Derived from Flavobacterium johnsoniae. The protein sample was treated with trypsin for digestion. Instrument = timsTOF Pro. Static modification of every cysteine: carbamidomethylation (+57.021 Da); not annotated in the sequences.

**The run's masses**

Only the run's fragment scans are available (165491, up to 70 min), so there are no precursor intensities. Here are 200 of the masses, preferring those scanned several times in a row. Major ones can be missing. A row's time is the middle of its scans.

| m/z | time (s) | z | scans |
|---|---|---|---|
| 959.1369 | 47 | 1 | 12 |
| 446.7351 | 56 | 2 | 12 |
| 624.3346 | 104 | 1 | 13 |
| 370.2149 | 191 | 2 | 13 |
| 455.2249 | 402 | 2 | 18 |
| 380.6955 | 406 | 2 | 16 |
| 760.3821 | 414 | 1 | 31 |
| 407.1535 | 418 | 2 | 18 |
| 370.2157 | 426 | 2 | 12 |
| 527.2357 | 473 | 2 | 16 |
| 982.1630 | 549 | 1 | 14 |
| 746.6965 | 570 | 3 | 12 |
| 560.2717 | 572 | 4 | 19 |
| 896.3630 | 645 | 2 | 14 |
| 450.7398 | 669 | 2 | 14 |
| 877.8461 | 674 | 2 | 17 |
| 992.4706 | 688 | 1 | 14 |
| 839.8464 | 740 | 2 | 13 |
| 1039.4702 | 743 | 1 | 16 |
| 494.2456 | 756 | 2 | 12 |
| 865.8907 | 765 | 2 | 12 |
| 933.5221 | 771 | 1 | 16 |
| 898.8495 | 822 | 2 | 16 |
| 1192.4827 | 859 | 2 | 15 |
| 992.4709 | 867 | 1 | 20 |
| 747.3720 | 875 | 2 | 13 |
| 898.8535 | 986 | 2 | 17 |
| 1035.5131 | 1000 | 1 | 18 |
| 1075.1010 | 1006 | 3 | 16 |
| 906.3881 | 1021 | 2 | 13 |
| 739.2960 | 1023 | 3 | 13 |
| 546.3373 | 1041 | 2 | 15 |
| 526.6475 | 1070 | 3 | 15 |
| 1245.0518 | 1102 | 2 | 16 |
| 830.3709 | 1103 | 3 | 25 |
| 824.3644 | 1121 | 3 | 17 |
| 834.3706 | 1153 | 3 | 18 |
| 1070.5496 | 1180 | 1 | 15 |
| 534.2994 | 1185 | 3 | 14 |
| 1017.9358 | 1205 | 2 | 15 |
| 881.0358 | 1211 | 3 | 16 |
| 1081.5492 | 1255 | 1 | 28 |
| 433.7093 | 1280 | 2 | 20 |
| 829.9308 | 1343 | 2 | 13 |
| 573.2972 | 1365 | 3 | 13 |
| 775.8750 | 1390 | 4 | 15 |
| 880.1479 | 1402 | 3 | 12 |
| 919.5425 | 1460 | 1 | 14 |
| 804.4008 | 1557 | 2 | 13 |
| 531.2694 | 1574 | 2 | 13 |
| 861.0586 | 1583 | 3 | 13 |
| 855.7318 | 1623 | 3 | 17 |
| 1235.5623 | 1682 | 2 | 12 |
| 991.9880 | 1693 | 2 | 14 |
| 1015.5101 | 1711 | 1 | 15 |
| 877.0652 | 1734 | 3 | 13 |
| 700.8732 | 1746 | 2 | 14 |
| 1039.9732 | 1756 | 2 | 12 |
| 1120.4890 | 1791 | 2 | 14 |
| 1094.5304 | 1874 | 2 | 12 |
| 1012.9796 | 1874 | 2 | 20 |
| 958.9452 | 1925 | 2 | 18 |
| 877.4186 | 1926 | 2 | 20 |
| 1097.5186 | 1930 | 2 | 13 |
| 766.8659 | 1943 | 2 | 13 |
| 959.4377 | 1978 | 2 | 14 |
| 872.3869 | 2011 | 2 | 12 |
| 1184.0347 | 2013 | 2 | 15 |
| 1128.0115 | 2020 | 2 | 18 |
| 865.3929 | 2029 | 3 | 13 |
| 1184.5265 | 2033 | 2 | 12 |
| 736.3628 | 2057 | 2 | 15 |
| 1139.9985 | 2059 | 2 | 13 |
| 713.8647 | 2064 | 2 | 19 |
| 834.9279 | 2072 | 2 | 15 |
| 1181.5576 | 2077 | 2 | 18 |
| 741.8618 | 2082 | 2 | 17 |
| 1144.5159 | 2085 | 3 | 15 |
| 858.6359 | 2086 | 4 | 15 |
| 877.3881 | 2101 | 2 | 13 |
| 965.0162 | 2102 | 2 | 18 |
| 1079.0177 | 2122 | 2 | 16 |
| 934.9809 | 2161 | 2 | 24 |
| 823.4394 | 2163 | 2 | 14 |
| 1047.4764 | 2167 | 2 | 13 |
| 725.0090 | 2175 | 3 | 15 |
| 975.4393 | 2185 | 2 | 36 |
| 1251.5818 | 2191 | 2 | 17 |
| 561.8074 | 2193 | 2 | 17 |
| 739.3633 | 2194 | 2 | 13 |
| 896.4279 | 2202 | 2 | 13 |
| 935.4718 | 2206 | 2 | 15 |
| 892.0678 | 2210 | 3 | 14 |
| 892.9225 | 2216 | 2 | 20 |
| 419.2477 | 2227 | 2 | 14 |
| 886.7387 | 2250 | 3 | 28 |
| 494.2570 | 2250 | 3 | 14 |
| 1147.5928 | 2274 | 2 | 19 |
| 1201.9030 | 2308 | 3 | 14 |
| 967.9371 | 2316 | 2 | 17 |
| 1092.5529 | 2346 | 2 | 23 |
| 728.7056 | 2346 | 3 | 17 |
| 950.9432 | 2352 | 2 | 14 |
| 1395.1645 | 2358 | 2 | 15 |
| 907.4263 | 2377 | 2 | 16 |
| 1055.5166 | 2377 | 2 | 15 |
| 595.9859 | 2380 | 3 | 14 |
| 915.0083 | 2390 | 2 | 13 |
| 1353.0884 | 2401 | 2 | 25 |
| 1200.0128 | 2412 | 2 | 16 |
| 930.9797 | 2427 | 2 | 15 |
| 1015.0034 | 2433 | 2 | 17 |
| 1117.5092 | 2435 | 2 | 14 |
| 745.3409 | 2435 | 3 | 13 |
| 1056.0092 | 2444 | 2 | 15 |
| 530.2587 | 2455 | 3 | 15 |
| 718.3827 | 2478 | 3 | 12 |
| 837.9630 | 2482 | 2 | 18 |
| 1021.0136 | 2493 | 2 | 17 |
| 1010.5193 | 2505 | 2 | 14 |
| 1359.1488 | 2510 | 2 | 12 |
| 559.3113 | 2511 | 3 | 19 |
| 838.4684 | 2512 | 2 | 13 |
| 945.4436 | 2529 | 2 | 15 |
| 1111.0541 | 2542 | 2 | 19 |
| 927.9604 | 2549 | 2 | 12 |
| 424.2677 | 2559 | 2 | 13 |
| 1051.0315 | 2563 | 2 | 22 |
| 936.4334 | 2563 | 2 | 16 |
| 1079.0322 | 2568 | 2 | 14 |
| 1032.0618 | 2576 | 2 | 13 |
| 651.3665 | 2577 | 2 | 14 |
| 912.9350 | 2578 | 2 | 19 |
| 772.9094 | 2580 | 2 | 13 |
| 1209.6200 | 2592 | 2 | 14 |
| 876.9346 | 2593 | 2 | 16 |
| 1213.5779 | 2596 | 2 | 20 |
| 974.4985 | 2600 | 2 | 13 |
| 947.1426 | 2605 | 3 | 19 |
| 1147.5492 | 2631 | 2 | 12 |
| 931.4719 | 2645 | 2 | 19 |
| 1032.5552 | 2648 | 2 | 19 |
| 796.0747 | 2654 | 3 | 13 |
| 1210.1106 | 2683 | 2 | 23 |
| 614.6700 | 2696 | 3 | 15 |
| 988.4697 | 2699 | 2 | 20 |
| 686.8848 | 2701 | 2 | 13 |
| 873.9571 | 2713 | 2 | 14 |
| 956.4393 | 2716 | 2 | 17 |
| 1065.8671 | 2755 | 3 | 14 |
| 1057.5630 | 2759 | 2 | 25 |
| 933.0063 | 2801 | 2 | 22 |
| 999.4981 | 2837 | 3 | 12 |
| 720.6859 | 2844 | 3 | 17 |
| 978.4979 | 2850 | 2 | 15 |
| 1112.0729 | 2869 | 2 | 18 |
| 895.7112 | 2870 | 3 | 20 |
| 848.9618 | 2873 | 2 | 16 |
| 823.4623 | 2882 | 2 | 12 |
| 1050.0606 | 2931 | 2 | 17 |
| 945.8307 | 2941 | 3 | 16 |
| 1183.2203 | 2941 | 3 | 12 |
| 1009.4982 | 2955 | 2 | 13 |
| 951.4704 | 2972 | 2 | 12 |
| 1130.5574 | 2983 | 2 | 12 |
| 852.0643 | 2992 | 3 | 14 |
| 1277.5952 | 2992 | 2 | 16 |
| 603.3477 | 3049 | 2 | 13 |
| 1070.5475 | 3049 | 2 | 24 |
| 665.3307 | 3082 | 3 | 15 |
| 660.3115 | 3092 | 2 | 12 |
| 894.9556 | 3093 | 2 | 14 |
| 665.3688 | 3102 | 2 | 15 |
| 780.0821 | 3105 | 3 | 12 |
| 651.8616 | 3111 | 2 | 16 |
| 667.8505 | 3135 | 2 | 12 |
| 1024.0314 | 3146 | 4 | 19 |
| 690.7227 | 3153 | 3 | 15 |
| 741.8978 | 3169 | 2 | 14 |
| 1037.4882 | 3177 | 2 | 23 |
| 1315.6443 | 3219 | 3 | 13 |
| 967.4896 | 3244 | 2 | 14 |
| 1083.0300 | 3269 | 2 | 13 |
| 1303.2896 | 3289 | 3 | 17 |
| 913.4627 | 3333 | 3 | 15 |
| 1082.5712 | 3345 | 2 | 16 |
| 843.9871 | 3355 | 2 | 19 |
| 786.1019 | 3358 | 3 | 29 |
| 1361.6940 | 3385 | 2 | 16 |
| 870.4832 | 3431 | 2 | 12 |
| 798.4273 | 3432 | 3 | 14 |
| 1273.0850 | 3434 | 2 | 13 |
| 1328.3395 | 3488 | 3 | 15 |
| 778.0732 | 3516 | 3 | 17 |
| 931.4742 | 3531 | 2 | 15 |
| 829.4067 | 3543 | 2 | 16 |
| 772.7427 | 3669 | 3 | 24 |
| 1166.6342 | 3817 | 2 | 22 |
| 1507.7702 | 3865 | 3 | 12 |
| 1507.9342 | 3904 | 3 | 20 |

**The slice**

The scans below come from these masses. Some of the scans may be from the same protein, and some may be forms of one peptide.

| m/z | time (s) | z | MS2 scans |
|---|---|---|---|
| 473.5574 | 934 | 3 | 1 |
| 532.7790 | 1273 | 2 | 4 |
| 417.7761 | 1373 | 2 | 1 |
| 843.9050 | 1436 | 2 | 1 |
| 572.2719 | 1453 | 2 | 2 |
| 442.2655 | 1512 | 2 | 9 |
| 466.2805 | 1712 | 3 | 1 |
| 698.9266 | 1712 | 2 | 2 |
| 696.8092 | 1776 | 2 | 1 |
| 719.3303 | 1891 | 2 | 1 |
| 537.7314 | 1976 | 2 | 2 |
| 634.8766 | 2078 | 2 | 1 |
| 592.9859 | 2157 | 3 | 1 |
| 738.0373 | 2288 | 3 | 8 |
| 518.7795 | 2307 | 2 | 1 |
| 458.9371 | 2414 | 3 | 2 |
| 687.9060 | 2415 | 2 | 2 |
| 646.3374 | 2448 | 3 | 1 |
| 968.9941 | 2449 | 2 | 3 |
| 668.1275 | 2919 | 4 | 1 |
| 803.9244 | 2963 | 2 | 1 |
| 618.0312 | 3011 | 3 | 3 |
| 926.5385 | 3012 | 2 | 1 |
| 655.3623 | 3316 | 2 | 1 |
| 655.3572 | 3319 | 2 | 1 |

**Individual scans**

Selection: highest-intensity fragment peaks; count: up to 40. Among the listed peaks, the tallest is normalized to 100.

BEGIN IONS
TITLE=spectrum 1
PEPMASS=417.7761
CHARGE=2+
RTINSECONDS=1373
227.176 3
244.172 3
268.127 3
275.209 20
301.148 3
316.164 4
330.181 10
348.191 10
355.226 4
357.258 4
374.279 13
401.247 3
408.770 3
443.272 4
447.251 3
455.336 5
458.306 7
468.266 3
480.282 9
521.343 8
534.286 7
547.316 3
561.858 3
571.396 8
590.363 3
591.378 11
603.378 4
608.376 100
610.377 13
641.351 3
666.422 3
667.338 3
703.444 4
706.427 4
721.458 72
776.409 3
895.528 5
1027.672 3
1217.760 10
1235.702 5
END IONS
Match: ILSFVKK (99%)
Source protein: 4-hydroxythreonine-4-phosphate dehydrogenase (Fjoh_0649, A5FM92)
Identified fragments: {"275.209": "y2", "374.279": "y3", "521.343": "y4", "608.376": "y5", "721.458": "y6", "227.176": "b2", "590.363": "y5-H2O", "703.444": "y6-H2O", "443.272": "b4-H2O", "408.770": "p-H2O++", "330.181": "int. LSF-H2O", "348.191": "int. LSF"}

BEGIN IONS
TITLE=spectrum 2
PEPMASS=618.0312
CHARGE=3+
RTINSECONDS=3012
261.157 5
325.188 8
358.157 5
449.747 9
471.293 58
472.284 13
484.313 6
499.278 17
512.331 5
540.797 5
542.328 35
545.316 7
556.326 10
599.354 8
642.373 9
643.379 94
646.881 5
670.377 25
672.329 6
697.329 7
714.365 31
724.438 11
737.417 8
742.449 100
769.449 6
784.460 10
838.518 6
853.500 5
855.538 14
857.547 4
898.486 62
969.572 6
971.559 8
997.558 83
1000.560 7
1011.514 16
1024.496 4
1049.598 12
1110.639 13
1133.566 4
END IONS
Match: ALKEDLIDVLVTAPINK (99%)
Source protein: 4-hydroxythreonine-4-phosphate dehydrogenase (Fjoh_0649, A5FM92)
Identified fragments: {"261.157": "y2", "471.293": "y4", "542.328": "y5", "643.379": "y6", "742.449": "y7", "855.538": "y8", "670.377": "b6", "898.486": "b8", "449.747": "b8++", "997.558": "b9", "499.278": "b9++", "1110.639": "b10", "853.500": "b16++", "724.438": "y7-H2O", "838.518": "y8-NH3", "646.881": "b12-H2O++", "325.188": "int. PIN"}

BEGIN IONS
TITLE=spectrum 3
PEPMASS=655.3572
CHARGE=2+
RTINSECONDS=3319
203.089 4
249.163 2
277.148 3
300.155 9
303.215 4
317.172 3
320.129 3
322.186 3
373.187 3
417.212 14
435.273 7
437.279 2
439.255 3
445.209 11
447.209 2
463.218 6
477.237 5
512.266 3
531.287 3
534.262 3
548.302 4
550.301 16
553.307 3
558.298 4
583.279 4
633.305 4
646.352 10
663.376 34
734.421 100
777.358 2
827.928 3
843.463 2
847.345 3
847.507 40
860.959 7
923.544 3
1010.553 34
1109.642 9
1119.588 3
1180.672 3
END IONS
Match: EAVYLALDIFR (99%)
Source protein: 4-hydroxythreonine-4-phosphate dehydrogenase (Fjoh_0649, A5FM92)
Identified fragments: {"322.186": "y2", "435.273": "y3", "550.301": "y4", "663.376": "y5", "734.421": "y6", "847.507": "y7", "1010.553": "y8", "1109.642": "y9", "1180.672": "y10", "300.155": "b3", "463.218": "b4", "445.209": "b4-H2O", "558.298": "b5-H2O", "646.352": "p-H2O++"}

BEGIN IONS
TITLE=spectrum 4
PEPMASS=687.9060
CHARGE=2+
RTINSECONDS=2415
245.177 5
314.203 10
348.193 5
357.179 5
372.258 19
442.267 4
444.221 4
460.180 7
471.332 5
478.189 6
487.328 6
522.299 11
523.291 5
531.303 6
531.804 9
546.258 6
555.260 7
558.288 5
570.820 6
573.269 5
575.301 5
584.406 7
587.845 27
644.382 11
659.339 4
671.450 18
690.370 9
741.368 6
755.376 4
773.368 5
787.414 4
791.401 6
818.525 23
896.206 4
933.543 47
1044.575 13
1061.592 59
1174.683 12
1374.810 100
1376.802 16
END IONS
Match: SLIQDFSIVKPK (99%)
Source protein: 4-hydroxythreonine-4-phosphate dehydrogenase (Fjoh_0649, A5FM92)
Identified fragments: {"372.258": "y3", "471.332": "y4", "584.406": "y5", "671.450": "y6", "818.525": "y7", "933.543": "y8", "1061.592": "y9", "531.303": "y9++", "1174.683": "y10", "587.845": "y10++", "644.382": "y11++", "314.203": "b3", "442.267": "b4", "791.401": "b7", "1044.575": "y9-NH3", "522.299": "y9-H2O++", "773.368": "b7-H2O", "348.193": "int. FSI", "357.179": "int. IQD"}

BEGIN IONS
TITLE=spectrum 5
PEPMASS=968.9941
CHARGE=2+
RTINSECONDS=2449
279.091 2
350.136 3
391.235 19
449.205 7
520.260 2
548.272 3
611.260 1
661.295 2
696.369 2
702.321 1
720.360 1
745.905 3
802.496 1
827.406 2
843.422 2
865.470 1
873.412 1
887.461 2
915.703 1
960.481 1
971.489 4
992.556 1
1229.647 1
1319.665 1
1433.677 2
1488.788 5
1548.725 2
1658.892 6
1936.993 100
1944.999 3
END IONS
Match: YDAVVATYHDQGLIPFK (99%)
Source protein: 4-hydroxythreonine-4-phosphate dehydrogenase (Fjoh_0649, A5FM92)
Identified fragments: {"391.235": "y3", "1488.788": "y13", "1658.892": "y15", "887.461": "y16++", "350.136": "b3", "449.205": "b4", "548.272": "b5", "720.360": "b7", "1433.677": "b13", "960.481": "p-NH3++", "1936.993": "p"}

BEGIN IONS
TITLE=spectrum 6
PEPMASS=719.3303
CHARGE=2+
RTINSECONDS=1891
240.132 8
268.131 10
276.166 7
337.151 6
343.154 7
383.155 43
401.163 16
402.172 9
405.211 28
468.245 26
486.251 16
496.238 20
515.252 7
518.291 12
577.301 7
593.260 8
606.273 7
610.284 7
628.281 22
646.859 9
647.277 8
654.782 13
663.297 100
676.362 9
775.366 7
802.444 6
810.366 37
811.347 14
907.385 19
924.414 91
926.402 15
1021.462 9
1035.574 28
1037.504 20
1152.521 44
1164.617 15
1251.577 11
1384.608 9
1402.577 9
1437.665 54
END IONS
Match: EGVDINFGTNDEK (99%)
Source protein: 4-hydroxythreonine-4-phosphate dehydrogenase (Fjoh_0649, A5FM92)
Identified fragments: {"606.273": "y5", "663.297": "y6", "810.366": "y7", "924.414": "y8", "1037.504": "y9", "1152.521": "y10", "1251.577": "y11", "401.163": "b4", "775.366": "b7", "907.385": "y8-NH3", "268.131": "b3-H2O", "383.155": "b4-H2O", "496.238": "b5-H2O", "610.284": "b6-H2O"}

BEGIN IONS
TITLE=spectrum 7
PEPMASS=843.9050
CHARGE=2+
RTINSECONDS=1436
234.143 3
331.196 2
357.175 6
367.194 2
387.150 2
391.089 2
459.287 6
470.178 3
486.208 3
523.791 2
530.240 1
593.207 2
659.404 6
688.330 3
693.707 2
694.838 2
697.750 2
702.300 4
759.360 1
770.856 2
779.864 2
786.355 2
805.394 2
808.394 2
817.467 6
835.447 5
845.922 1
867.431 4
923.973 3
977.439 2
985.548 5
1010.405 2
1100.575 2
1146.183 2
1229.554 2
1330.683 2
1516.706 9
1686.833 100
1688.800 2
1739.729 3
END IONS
Match: AVADETDYYSIKPSK (90%)
Source protein: Pectinesterase (SAMN05444388_1073, A0A1M5QEV7)
Identified fragments: {"234.143": "y2", "331.196": "y3", "459.287": "y4", "659.404": "y6", "1516.706": "y13", "808.394": "y14++", "357.175": "b4", "486.208": "b5", "702.300": "b7", "770.856": "b14++", "1010.405": "b9-H2O"}

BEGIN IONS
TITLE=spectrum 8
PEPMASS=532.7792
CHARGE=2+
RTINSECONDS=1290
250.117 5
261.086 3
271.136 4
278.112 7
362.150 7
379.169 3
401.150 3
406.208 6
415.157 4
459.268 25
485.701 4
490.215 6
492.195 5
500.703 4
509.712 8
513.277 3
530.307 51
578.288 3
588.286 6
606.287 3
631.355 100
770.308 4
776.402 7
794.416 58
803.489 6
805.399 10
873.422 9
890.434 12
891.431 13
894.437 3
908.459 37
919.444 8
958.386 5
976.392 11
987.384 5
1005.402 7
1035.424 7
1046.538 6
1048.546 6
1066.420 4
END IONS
Match: GVNYTAGLNR (99%)
Source protein: 4-hydroxythreonine-4-phosphate dehydrogenase (Fjoh_0649, A5FM92)
Identified fragments: {"459.268": "y4", "530.307": "y5", "631.355": "y6", "794.416": "y7", "908.459": "y8", "271.136": "b3", "606.287": "b6", "776.402": "b8", "890.434": "b9", "513.277": "y5-NH3", "891.431": "y8-NH3", "588.286": "b6-H2O", "873.422": "b9-NH3", "250.117": "int. NY-CO", "278.112": "int. NY"}

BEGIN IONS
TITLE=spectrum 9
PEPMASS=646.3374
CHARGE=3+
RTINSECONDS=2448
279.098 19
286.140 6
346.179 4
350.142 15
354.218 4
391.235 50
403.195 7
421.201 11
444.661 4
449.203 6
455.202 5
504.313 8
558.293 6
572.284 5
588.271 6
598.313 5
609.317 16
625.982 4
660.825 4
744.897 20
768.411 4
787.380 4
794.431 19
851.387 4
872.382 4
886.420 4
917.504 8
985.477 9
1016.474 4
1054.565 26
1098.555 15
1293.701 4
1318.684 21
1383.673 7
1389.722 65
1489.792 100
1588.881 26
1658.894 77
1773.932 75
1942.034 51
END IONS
The same neutral mass as scan 5, in a different charge state and at about the same time. Recurring here: scan 5's b4, y3 and y15.
Match: YDAVVATYHDQGLIPFK (99%)
Source protein: 4-hydroxythreonine-4-phosphate dehydrogenase (Fjoh_0649, A5FM92)
Identified fragments: {"391.235": "y3", "504.313": "y4", "917.504": "y8", "1054.565": "y9", "609.317": "y10++", "1318.684": "y11", "1389.722": "y12", "744.897": "y13++", "794.431": "y14++", "1658.894": "y15", "1773.932": "y16", "279.098": "b2", "449.203": "b4", "286.140": "int. DAV"}

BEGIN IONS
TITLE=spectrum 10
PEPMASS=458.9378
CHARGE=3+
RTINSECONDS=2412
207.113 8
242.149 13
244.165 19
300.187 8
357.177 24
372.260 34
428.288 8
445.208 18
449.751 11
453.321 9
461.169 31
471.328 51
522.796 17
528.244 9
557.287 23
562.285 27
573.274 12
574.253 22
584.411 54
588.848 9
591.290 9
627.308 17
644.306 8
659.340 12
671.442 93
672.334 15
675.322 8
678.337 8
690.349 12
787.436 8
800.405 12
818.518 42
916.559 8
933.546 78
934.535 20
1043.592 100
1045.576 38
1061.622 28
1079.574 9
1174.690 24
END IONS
Same neutral mass as scan 4, at another charge and at about the same time. Recurring here: that scan's y3, y4, y5, y6, y7, y8 and y10.
Match: SLIQDFSIVKPK (99%)
Source protein: 4-hydroxythreonine-4-phosphate dehydrogenase (Fjoh_0649, A5FM92)
Identified fragments: {"244.165": "y2", "372.260": "y3", "471.328": "y4", "584.411": "y5", "671.442": "y6", "818.518": "y7", "933.546": "y8", "1174.690": "y10", "557.287": "b5", "453.321": "y4-H2O", "1043.592": "y9-H2O", "522.796": "y9-NH3++", "242.149": "int. IQ", "357.177": "int. IQD", "428.288": "int. SIVK"}

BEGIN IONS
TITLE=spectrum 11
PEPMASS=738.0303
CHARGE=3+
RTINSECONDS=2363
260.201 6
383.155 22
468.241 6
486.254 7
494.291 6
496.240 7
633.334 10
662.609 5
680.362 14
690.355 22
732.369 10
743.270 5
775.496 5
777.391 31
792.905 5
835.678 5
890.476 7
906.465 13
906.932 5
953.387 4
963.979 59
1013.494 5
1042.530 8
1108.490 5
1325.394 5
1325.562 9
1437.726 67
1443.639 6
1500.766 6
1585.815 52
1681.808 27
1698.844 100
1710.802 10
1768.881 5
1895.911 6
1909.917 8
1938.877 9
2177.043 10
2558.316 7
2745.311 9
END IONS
Match: EGVDINFGTNDEKIGEYAIK (90%)
Source protein: 4-hydroxythreonine-4-phosphate dehydrogenase (Fjoh_0649, A5FM92)
Identified fragments: {"260.201": "y2", "494.291": "y4", "680.362": "y6", "1437.726": "y13", "792.905": "y14++", "1698.844": "y15", "906.465": "y16++", "963.979": "y17++", "1013.494": "y18++", "1681.808": "y15-NH3", "1909.917": "y17-NH3", "383.155": "b4-H2O", "496.240": "b5-H2O", "732.369": "p-NH3+++", "486.254": "int. DEKI"}

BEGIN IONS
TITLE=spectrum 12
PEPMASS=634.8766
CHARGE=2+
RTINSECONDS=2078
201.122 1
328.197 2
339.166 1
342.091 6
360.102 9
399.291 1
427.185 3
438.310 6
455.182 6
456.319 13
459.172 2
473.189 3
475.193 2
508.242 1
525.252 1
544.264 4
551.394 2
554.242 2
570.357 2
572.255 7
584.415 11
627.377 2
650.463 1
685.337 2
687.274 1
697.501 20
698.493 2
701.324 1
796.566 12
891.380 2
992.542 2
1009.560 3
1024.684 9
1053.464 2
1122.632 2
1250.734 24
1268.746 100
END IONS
Match: EDDLVLKPVLK (99%)
Source protein: 4-hydroxythreonine-4-phosphate dehydrogenase (Fjoh_0649, A5FM92)
Identified fragments: {"456.319": "y4", "584.415": "y5", "697.501": "y6", "796.566": "y7", "1024.684": "y9", "570.357": "y10++", "360.102": "b3", "473.189": "b4", "572.255": "b5", "685.337": "b6", "1009.560": "b9", "1122.632": "b10", "438.310": "y4-H2O", "342.091": "b3-H2O", "455.182": "b4-H2O", "554.242": "b5-H2O", "992.542": "b9-NH3", "544.264": "a5", "1268.746": "p"}

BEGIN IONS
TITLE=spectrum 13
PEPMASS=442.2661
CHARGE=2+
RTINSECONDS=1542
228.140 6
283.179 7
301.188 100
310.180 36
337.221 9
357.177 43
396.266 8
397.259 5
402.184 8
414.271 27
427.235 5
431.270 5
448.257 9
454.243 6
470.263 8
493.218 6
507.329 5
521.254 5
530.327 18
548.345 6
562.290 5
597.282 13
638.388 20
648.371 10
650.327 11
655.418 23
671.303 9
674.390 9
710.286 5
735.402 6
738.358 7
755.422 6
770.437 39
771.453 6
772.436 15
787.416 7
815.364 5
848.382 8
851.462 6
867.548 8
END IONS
Match: LDQIIPGK (85%); or another sequence or form (15%)
Source protein: 4-hydroxythreonine-4-phosphate dehydrogenase (Fjoh_0649, A5FM92)
Identified fragments: {"301.188": "y3", "414.271": "y4", "655.418": "y6", "770.437": "y7", "357.177": "b3", "470.263": "b4", "283.179": "y3-H2O", "638.388": "y6-NH3"}

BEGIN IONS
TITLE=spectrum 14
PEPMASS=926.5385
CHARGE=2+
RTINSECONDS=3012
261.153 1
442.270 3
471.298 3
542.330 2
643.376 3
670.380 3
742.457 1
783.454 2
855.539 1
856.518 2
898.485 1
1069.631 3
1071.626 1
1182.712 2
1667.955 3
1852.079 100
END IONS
The same neutral mass as scan 2, at another charge and at about the same time. Shared peaks include that scan's b6, b8, y2, y4, y5, y6, y7 and y8.
Match: ALKEDLIDVLVTAPINK (99%)
Source protein: 4-hydroxythreonine-4-phosphate dehydrogenase (Fjoh_0649, A5FM92)
Identified fragments: {"261.153": "y2", "471.298": "y4", "542.330": "y5", "643.376": "y6", "742.457": "y7", "855.539": "y8", "1069.631": "y10", "1182.712": "y11", "1667.955": "y15", "442.270": "b4", "670.380": "b6", "783.454": "b7", "898.485": "b8", "1852.079": "p"}

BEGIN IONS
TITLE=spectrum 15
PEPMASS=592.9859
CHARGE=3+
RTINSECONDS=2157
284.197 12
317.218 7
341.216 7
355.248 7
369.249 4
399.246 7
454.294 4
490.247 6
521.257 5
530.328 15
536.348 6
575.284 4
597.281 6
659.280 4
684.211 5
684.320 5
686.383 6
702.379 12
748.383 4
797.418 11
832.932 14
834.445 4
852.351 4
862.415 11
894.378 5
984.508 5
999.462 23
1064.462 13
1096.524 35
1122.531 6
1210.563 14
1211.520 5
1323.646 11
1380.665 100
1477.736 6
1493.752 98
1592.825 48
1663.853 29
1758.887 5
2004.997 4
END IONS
Match: IAVLGLNPHCGDGGVIGK (99%)
Source protein: 4-hydroxythreonine-4-phosphate dehydrogenase (Fjoh_0649, A5FM92)
Identified fragments: {"317.218": "y3", "530.328": "y6", "702.379": "y8", "862.415": "y9", "999.462": "y10", "1096.524": "y11", "1210.563": "y12", "1323.646": "y13", "1380.665": "y14", "1493.752": "y15", "1592.825": "y16", "1663.853": "y17", "284.197": "b3", "597.281": "y12-NH3++", "341.216": "int. AVLG"}

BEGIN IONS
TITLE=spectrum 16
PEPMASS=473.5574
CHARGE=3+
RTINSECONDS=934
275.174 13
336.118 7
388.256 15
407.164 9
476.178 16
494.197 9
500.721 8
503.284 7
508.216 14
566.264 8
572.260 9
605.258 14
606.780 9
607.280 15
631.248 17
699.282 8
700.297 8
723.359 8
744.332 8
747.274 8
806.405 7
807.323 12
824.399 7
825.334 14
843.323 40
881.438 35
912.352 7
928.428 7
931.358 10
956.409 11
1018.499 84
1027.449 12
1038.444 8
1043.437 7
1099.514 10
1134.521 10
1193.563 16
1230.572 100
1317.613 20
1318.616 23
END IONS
Match: TSPDHGTGYDIAGK (99%)
Source protein: 4-hydroxythreonine-4-phosphate dehydrogenase (Fjoh_0649, A5FM92)
Identified fragments: {"275.174": "y3", "388.256": "y4", "503.284": "y5", "723.359": "y7", "881.438": "y9", "1018.499": "y10", "1230.572": "y12", "1317.613": "y13", "806.405": "y8-H2O", "606.780": "y12-H2O++", "607.280": "y12-NH3++", "336.118": "int. GYD", "508.216": "int. PDHGT", "1318.616": "y13 M+1"}

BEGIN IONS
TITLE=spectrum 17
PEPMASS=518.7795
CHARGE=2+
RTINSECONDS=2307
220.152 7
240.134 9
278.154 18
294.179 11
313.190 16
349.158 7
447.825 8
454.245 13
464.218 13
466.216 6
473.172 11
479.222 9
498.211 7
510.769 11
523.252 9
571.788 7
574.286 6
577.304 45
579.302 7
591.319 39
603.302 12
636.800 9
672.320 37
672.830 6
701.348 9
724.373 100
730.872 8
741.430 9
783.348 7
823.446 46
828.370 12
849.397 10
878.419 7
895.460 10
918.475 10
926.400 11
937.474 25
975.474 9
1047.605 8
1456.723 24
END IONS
Match: VNVYN[+0.9840]LWK (35%); or another sequence or form (65%)
Source protein: 4-hydroxythreonine-4-phosphate dehydrogenase (Fjoh_0649, A5FM92), if the peptide is right
Identified fragments: {"724.373": "y5", "823.446": "y6", "937.474": "y7", "313.190": "b3"}

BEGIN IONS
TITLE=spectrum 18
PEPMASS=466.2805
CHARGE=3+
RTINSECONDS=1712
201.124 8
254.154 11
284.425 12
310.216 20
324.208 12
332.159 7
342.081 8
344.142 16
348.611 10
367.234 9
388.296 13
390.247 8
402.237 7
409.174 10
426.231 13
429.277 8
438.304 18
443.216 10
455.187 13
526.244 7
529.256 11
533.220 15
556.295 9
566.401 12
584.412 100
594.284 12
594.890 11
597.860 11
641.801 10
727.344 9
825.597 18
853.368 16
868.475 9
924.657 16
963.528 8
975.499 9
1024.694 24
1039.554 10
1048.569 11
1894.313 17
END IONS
Compared with scan 12, this peptide measures about 128.08 Da heavier. Moved by the same mass: scan 12's y4 to 584.412 (y5 here), y6 to 825.597 (y7 here), y7 to 924.657 (y8 here).
Match: EDDLVLKPVLKK (90%)
Source protein: 4-hydroxythreonine-4-phosphate dehydrogenase (Fjoh_0649, A5FM92)
Identified fragments: {"388.296": "y3", "584.412": "y5", "825.597": "y7", "924.657": "y8", "438.304": "int. VLKP", "443.216": "int. DDLV"}

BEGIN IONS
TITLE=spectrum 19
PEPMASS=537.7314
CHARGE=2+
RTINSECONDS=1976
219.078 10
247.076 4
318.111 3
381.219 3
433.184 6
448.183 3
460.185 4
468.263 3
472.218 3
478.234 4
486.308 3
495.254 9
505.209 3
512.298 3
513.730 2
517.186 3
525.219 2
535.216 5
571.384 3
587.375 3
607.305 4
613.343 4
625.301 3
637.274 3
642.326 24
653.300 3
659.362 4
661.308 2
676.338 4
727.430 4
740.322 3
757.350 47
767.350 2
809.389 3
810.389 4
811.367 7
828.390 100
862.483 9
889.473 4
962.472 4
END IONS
Match: DMADFNSFK (99%)
Source protein: 4-hydroxythreonine-4-phosphate dehydrogenase (Fjoh_0649, A5FM92)
Identified fragments: {"381.219": "y3", "495.254": "y4", "642.326": "y5", "757.350": "y6", "828.390": "y7", "247.076": "b2", "318.111": "b3", "478.234": "y4-NH3", "625.301": "y5-NH3", "740.322": "y6-NH3", "810.389": "y7-H2O", "811.367": "y7-NH3", "219.078": "a2", "448.183": "int. ADFN"}

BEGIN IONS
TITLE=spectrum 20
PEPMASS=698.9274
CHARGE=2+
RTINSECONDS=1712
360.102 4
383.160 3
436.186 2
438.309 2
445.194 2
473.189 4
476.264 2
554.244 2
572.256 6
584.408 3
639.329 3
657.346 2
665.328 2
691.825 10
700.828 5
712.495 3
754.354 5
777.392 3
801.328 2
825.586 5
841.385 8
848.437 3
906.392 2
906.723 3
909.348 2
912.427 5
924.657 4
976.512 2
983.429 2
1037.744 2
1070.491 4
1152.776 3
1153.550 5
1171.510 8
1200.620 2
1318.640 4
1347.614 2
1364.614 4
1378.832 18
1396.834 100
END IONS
Same neutral mass as scan 18, in a different charge state and at about the same time. The peaks in common include scan 18's y5, y7 and y8.
Match: EDDLVLKPVLKK (90%)
Source protein: 4-hydroxythreonine-4-phosphate dehydrogenase (Fjoh_0649, A5FM92)
Identified fragments: {"584.408": "y5", "712.495": "y6", "825.586": "y7", "924.657": "y8", "1037.744": "y9", "1152.776": "y10", "360.102": "b3", "473.189": "b4", "572.256": "b5", "554.244": "b5-H2O", "445.194": "a4", "1396.834": "p"}

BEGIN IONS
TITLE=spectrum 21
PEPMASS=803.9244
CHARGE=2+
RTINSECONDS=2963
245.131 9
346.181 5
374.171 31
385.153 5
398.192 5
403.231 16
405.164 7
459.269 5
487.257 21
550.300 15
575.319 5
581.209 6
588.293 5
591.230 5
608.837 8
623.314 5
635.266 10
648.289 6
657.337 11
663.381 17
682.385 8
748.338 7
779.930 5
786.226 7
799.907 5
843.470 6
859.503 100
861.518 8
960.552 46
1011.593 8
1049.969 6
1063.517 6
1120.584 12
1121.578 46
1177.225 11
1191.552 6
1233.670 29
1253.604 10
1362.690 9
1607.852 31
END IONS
Match: MLELCTPVIFANAK (99%)
Source protein: 4-hydroxythreonine-4-phosphate dehydrogenase (Fjoh_0649, A5FM92)
Identified fragments: {"403.231": "y4", "550.300": "y5", "663.381": "y6", "859.503": "y8", "960.552": "y9", "1120.584": "y10", "1233.670": "y11", "1362.690": "y12", "245.131": "b2", "374.171": "b3", "487.257": "b4", "748.338": "b6", "346.181": "a3"}

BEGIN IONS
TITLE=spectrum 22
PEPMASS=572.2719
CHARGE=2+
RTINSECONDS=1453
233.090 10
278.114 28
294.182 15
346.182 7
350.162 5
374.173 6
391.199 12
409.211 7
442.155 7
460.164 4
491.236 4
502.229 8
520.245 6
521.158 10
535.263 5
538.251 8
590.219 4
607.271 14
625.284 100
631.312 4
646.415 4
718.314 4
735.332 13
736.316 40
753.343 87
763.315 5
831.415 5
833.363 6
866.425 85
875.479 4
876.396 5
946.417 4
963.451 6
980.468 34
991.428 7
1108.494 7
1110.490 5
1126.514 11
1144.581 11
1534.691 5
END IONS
Match: YNIQSEDFK (99%)
Source protein: 4-hydroxythreonine-4-phosphate dehydrogenase (Fjoh_0649, A5FM92)
Identified fragments: {"294.182": "y2", "409.211": "y3", "538.251": "y4", "625.284": "y5", "753.343": "y6", "866.425": "y7", "980.468": "y8", "278.114": "b2", "391.199": "b3", "735.332": "b6", "520.245": "y4-H2O", "607.271": "y5-H2O", "736.316": "y6-NH3", "963.451": "y8-NH3", "374.173": "b3-NH3", "502.229": "b4-NH3"}

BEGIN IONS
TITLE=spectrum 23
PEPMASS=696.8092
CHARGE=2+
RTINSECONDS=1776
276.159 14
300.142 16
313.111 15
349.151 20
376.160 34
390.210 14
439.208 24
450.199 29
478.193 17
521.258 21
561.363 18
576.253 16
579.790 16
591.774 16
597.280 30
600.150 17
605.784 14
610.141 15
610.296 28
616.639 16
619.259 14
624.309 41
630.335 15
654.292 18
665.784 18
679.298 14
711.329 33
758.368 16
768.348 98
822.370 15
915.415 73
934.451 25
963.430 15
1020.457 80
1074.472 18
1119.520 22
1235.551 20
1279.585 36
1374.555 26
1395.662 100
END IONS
Match: SADGFFGSGQYEK (99%)
Source protein: 4-hydroxythreonine-4-phosphate dehydrogenase (Fjoh_0649, A5FM92)
Identified fragments: {"276.159": "y2", "624.309": "y5", "711.329": "y6", "768.348": "y7", "915.415": "y8", "1119.520": "y10", "478.193": "b5", "376.160": "y7-NH3++", "313.111": "b4-H2O", "450.199": "a5", "349.151": "int. GQY"}

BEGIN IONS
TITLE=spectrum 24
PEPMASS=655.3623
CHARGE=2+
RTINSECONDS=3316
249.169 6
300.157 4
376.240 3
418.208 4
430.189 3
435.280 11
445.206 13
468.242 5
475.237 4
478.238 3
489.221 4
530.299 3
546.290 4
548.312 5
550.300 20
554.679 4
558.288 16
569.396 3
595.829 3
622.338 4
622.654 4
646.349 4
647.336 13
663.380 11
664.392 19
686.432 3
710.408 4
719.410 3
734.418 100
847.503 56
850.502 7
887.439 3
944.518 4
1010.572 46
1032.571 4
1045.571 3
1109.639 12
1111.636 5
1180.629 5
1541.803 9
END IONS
The same precursor as scan 3 and at about the same time. Recurring here: that scan's b3, y3, y4, y5, y6, y7, y8 and y9.
Match: EAVYLALDIFR (99%)
Source protein: 4-hydroxythreonine-4-phosphate dehydrogenase (Fjoh_0649, A5FM92)
Identified fragments: {"435.280": "y3", "550.300": "y4", "663.380": "y5", "734.418": "y6", "847.503": "y7", "1010.572": "y8", "1109.639": "y9", "300.157": "b3", "647.336": "b6", "445.206": "b4-H2O", "558.288": "b5-H2O", "646.349": "p-H2O++"}

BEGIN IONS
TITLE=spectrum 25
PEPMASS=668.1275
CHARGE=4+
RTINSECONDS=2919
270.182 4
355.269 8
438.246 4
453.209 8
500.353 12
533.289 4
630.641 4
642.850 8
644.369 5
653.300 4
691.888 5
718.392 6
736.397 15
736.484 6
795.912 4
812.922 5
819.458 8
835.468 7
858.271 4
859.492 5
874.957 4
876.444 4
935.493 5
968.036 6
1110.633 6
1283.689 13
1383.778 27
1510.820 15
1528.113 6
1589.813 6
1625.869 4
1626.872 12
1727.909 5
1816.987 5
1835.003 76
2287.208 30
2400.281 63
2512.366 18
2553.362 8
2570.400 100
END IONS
Match: VGLLTDHVPLNQVSSHLTEELIVR (90%)
Source protein: 4-hydroxythreonine-4-phosphate dehydrogenase (Fjoh_0649, A5FM92)
Identified fragments: {"500.353": "y4", "859.492": "y7", "1283.689": "y11", "691.888": "y12++", "1510.820": "y13", "812.922": "y14++", "1835.003": "y16", "2287.208": "y20", "2400.281": "y21", "2570.400": "y23", "270.182": "b3", "736.397": "b7", "835.468": "b8", "644.369": "b12++", "1816.987": "y16-H2O", "2553.362": "y23-NH3", "718.392": "b7-H2O", "453.209": "int. TDHV"}

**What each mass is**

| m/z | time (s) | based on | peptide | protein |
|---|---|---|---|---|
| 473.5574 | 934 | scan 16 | TSPDHGTGYDIAGK | 4-hydroxythreonine-4-phosphate dehydrogenase (A5FM92) |
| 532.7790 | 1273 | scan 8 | GVNYTAGLNR | 4-hydroxythreonine-4-phosphate dehydrogenase (A5FM92) |
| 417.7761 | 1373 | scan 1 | ILSFVKK | 4-hydroxythreonine-4-phosphate dehydrogenase (A5FM92) |
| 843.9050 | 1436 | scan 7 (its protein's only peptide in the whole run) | AVADETDYYSIKPSK | Pectinesterase (A0A1M5QEV7) (rests on one peptide) |
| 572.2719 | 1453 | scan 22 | YNIQSEDFK | 4-hydroxythreonine-4-phosphate dehydrogenase (A5FM92) |
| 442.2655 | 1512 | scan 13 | LDQIIPGK | 4-hydroxythreonine-4-phosphate dehydrogenase (A5FM92) |
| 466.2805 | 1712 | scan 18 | EDDLVLKPVLKK | 4-hydroxythreonine-4-phosphate dehydrogenase (A5FM92) |
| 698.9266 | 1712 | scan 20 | EDDLVLKPVLKK | 4-hydroxythreonine-4-phosphate dehydrogenase (A5FM92) |
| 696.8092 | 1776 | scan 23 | SADGFFGSGQYEK | 4-hydroxythreonine-4-phosphate dehydrogenase (A5FM92) |
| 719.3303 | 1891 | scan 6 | EGVDINFGTNDEK | 4-hydroxythreonine-4-phosphate dehydrogenase (A5FM92) |
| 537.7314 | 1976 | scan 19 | DMADFNSFK | 4-hydroxythreonine-4-phosphate dehydrogenase (A5FM92) |
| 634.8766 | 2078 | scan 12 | EDDLVLKPVLK | 4-hydroxythreonine-4-phosphate dehydrogenase (A5FM92) |
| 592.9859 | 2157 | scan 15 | IAVLGLNPHCGDGGVIGK | 4-hydroxythreonine-4-phosphate dehydrogenase (A5FM92) |
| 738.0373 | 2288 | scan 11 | EGVDINFGTNDEKIGEYAIK | 4-hydroxythreonine-4-phosphate dehydrogenase (A5FM92) |
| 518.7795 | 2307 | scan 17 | VNVYN[+0.9840]LWK (only a guess) | 4-hydroxythreonine-4-phosphate dehydrogenase (A5FM92), if the peptide is right |
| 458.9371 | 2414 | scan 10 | SLIQDFSIVKPK | 4-hydroxythreonine-4-phosphate dehydrogenase (A5FM92) |
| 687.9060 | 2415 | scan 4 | SLIQDFSIVKPK | 4-hydroxythreonine-4-phosphate dehydrogenase (A5FM92) |
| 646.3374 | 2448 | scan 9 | YDAVVATYHDQGLIPFK | 4-hydroxythreonine-4-phosphate dehydrogenase (A5FM92) |
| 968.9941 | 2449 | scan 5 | YDAVVATYHDQGLIPFK | 4-hydroxythreonine-4-phosphate dehydrogenase (A5FM92) |
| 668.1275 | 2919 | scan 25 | VGLLTDHVPLNQVSSHLTEELIVR | 4-hydroxythreonine-4-phosphate dehydrogenase (A5FM92) |
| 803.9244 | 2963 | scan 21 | MLELCTPVIFANAK | 4-hydroxythreonine-4-phosphate dehydrogenase (A5FM92) |
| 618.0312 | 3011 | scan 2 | ALKEDLIDVLVTAPINK | 4-hydroxythreonine-4-phosphate dehydrogenase (A5FM92) |
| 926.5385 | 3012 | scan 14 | ALKEDLIDVLVTAPINK | 4-hydroxythreonine-4-phosphate dehydrogenase (A5FM92) |
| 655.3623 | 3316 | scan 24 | EAVYLALDIFR | 4-hydroxythreonine-4-phosphate dehydrogenase (A5FM92) |
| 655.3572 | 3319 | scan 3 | EAVYLALDIFR | 4-hydroxythreonine-4-phosphate dehydrogenase (A5FM92) |

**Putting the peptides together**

- Scans 1, 2, 3, 4, 5, 6, 8, 9, 10, 11, 12, 13, 14, 15, 16, 18, 19, 20, 21, 22, 23, 24 and 25: 18 peptides of 4-hydroxythreonine-4-phosphate dehydrogenase (Fjoh_0649, A5FM92). These scans cover residues 34-54, 68-75, 84-103, 111-136, 163-186, 194-235, 248-277, 284-293 and 296-329 of its 349 residues. Scan 17 may belong here too.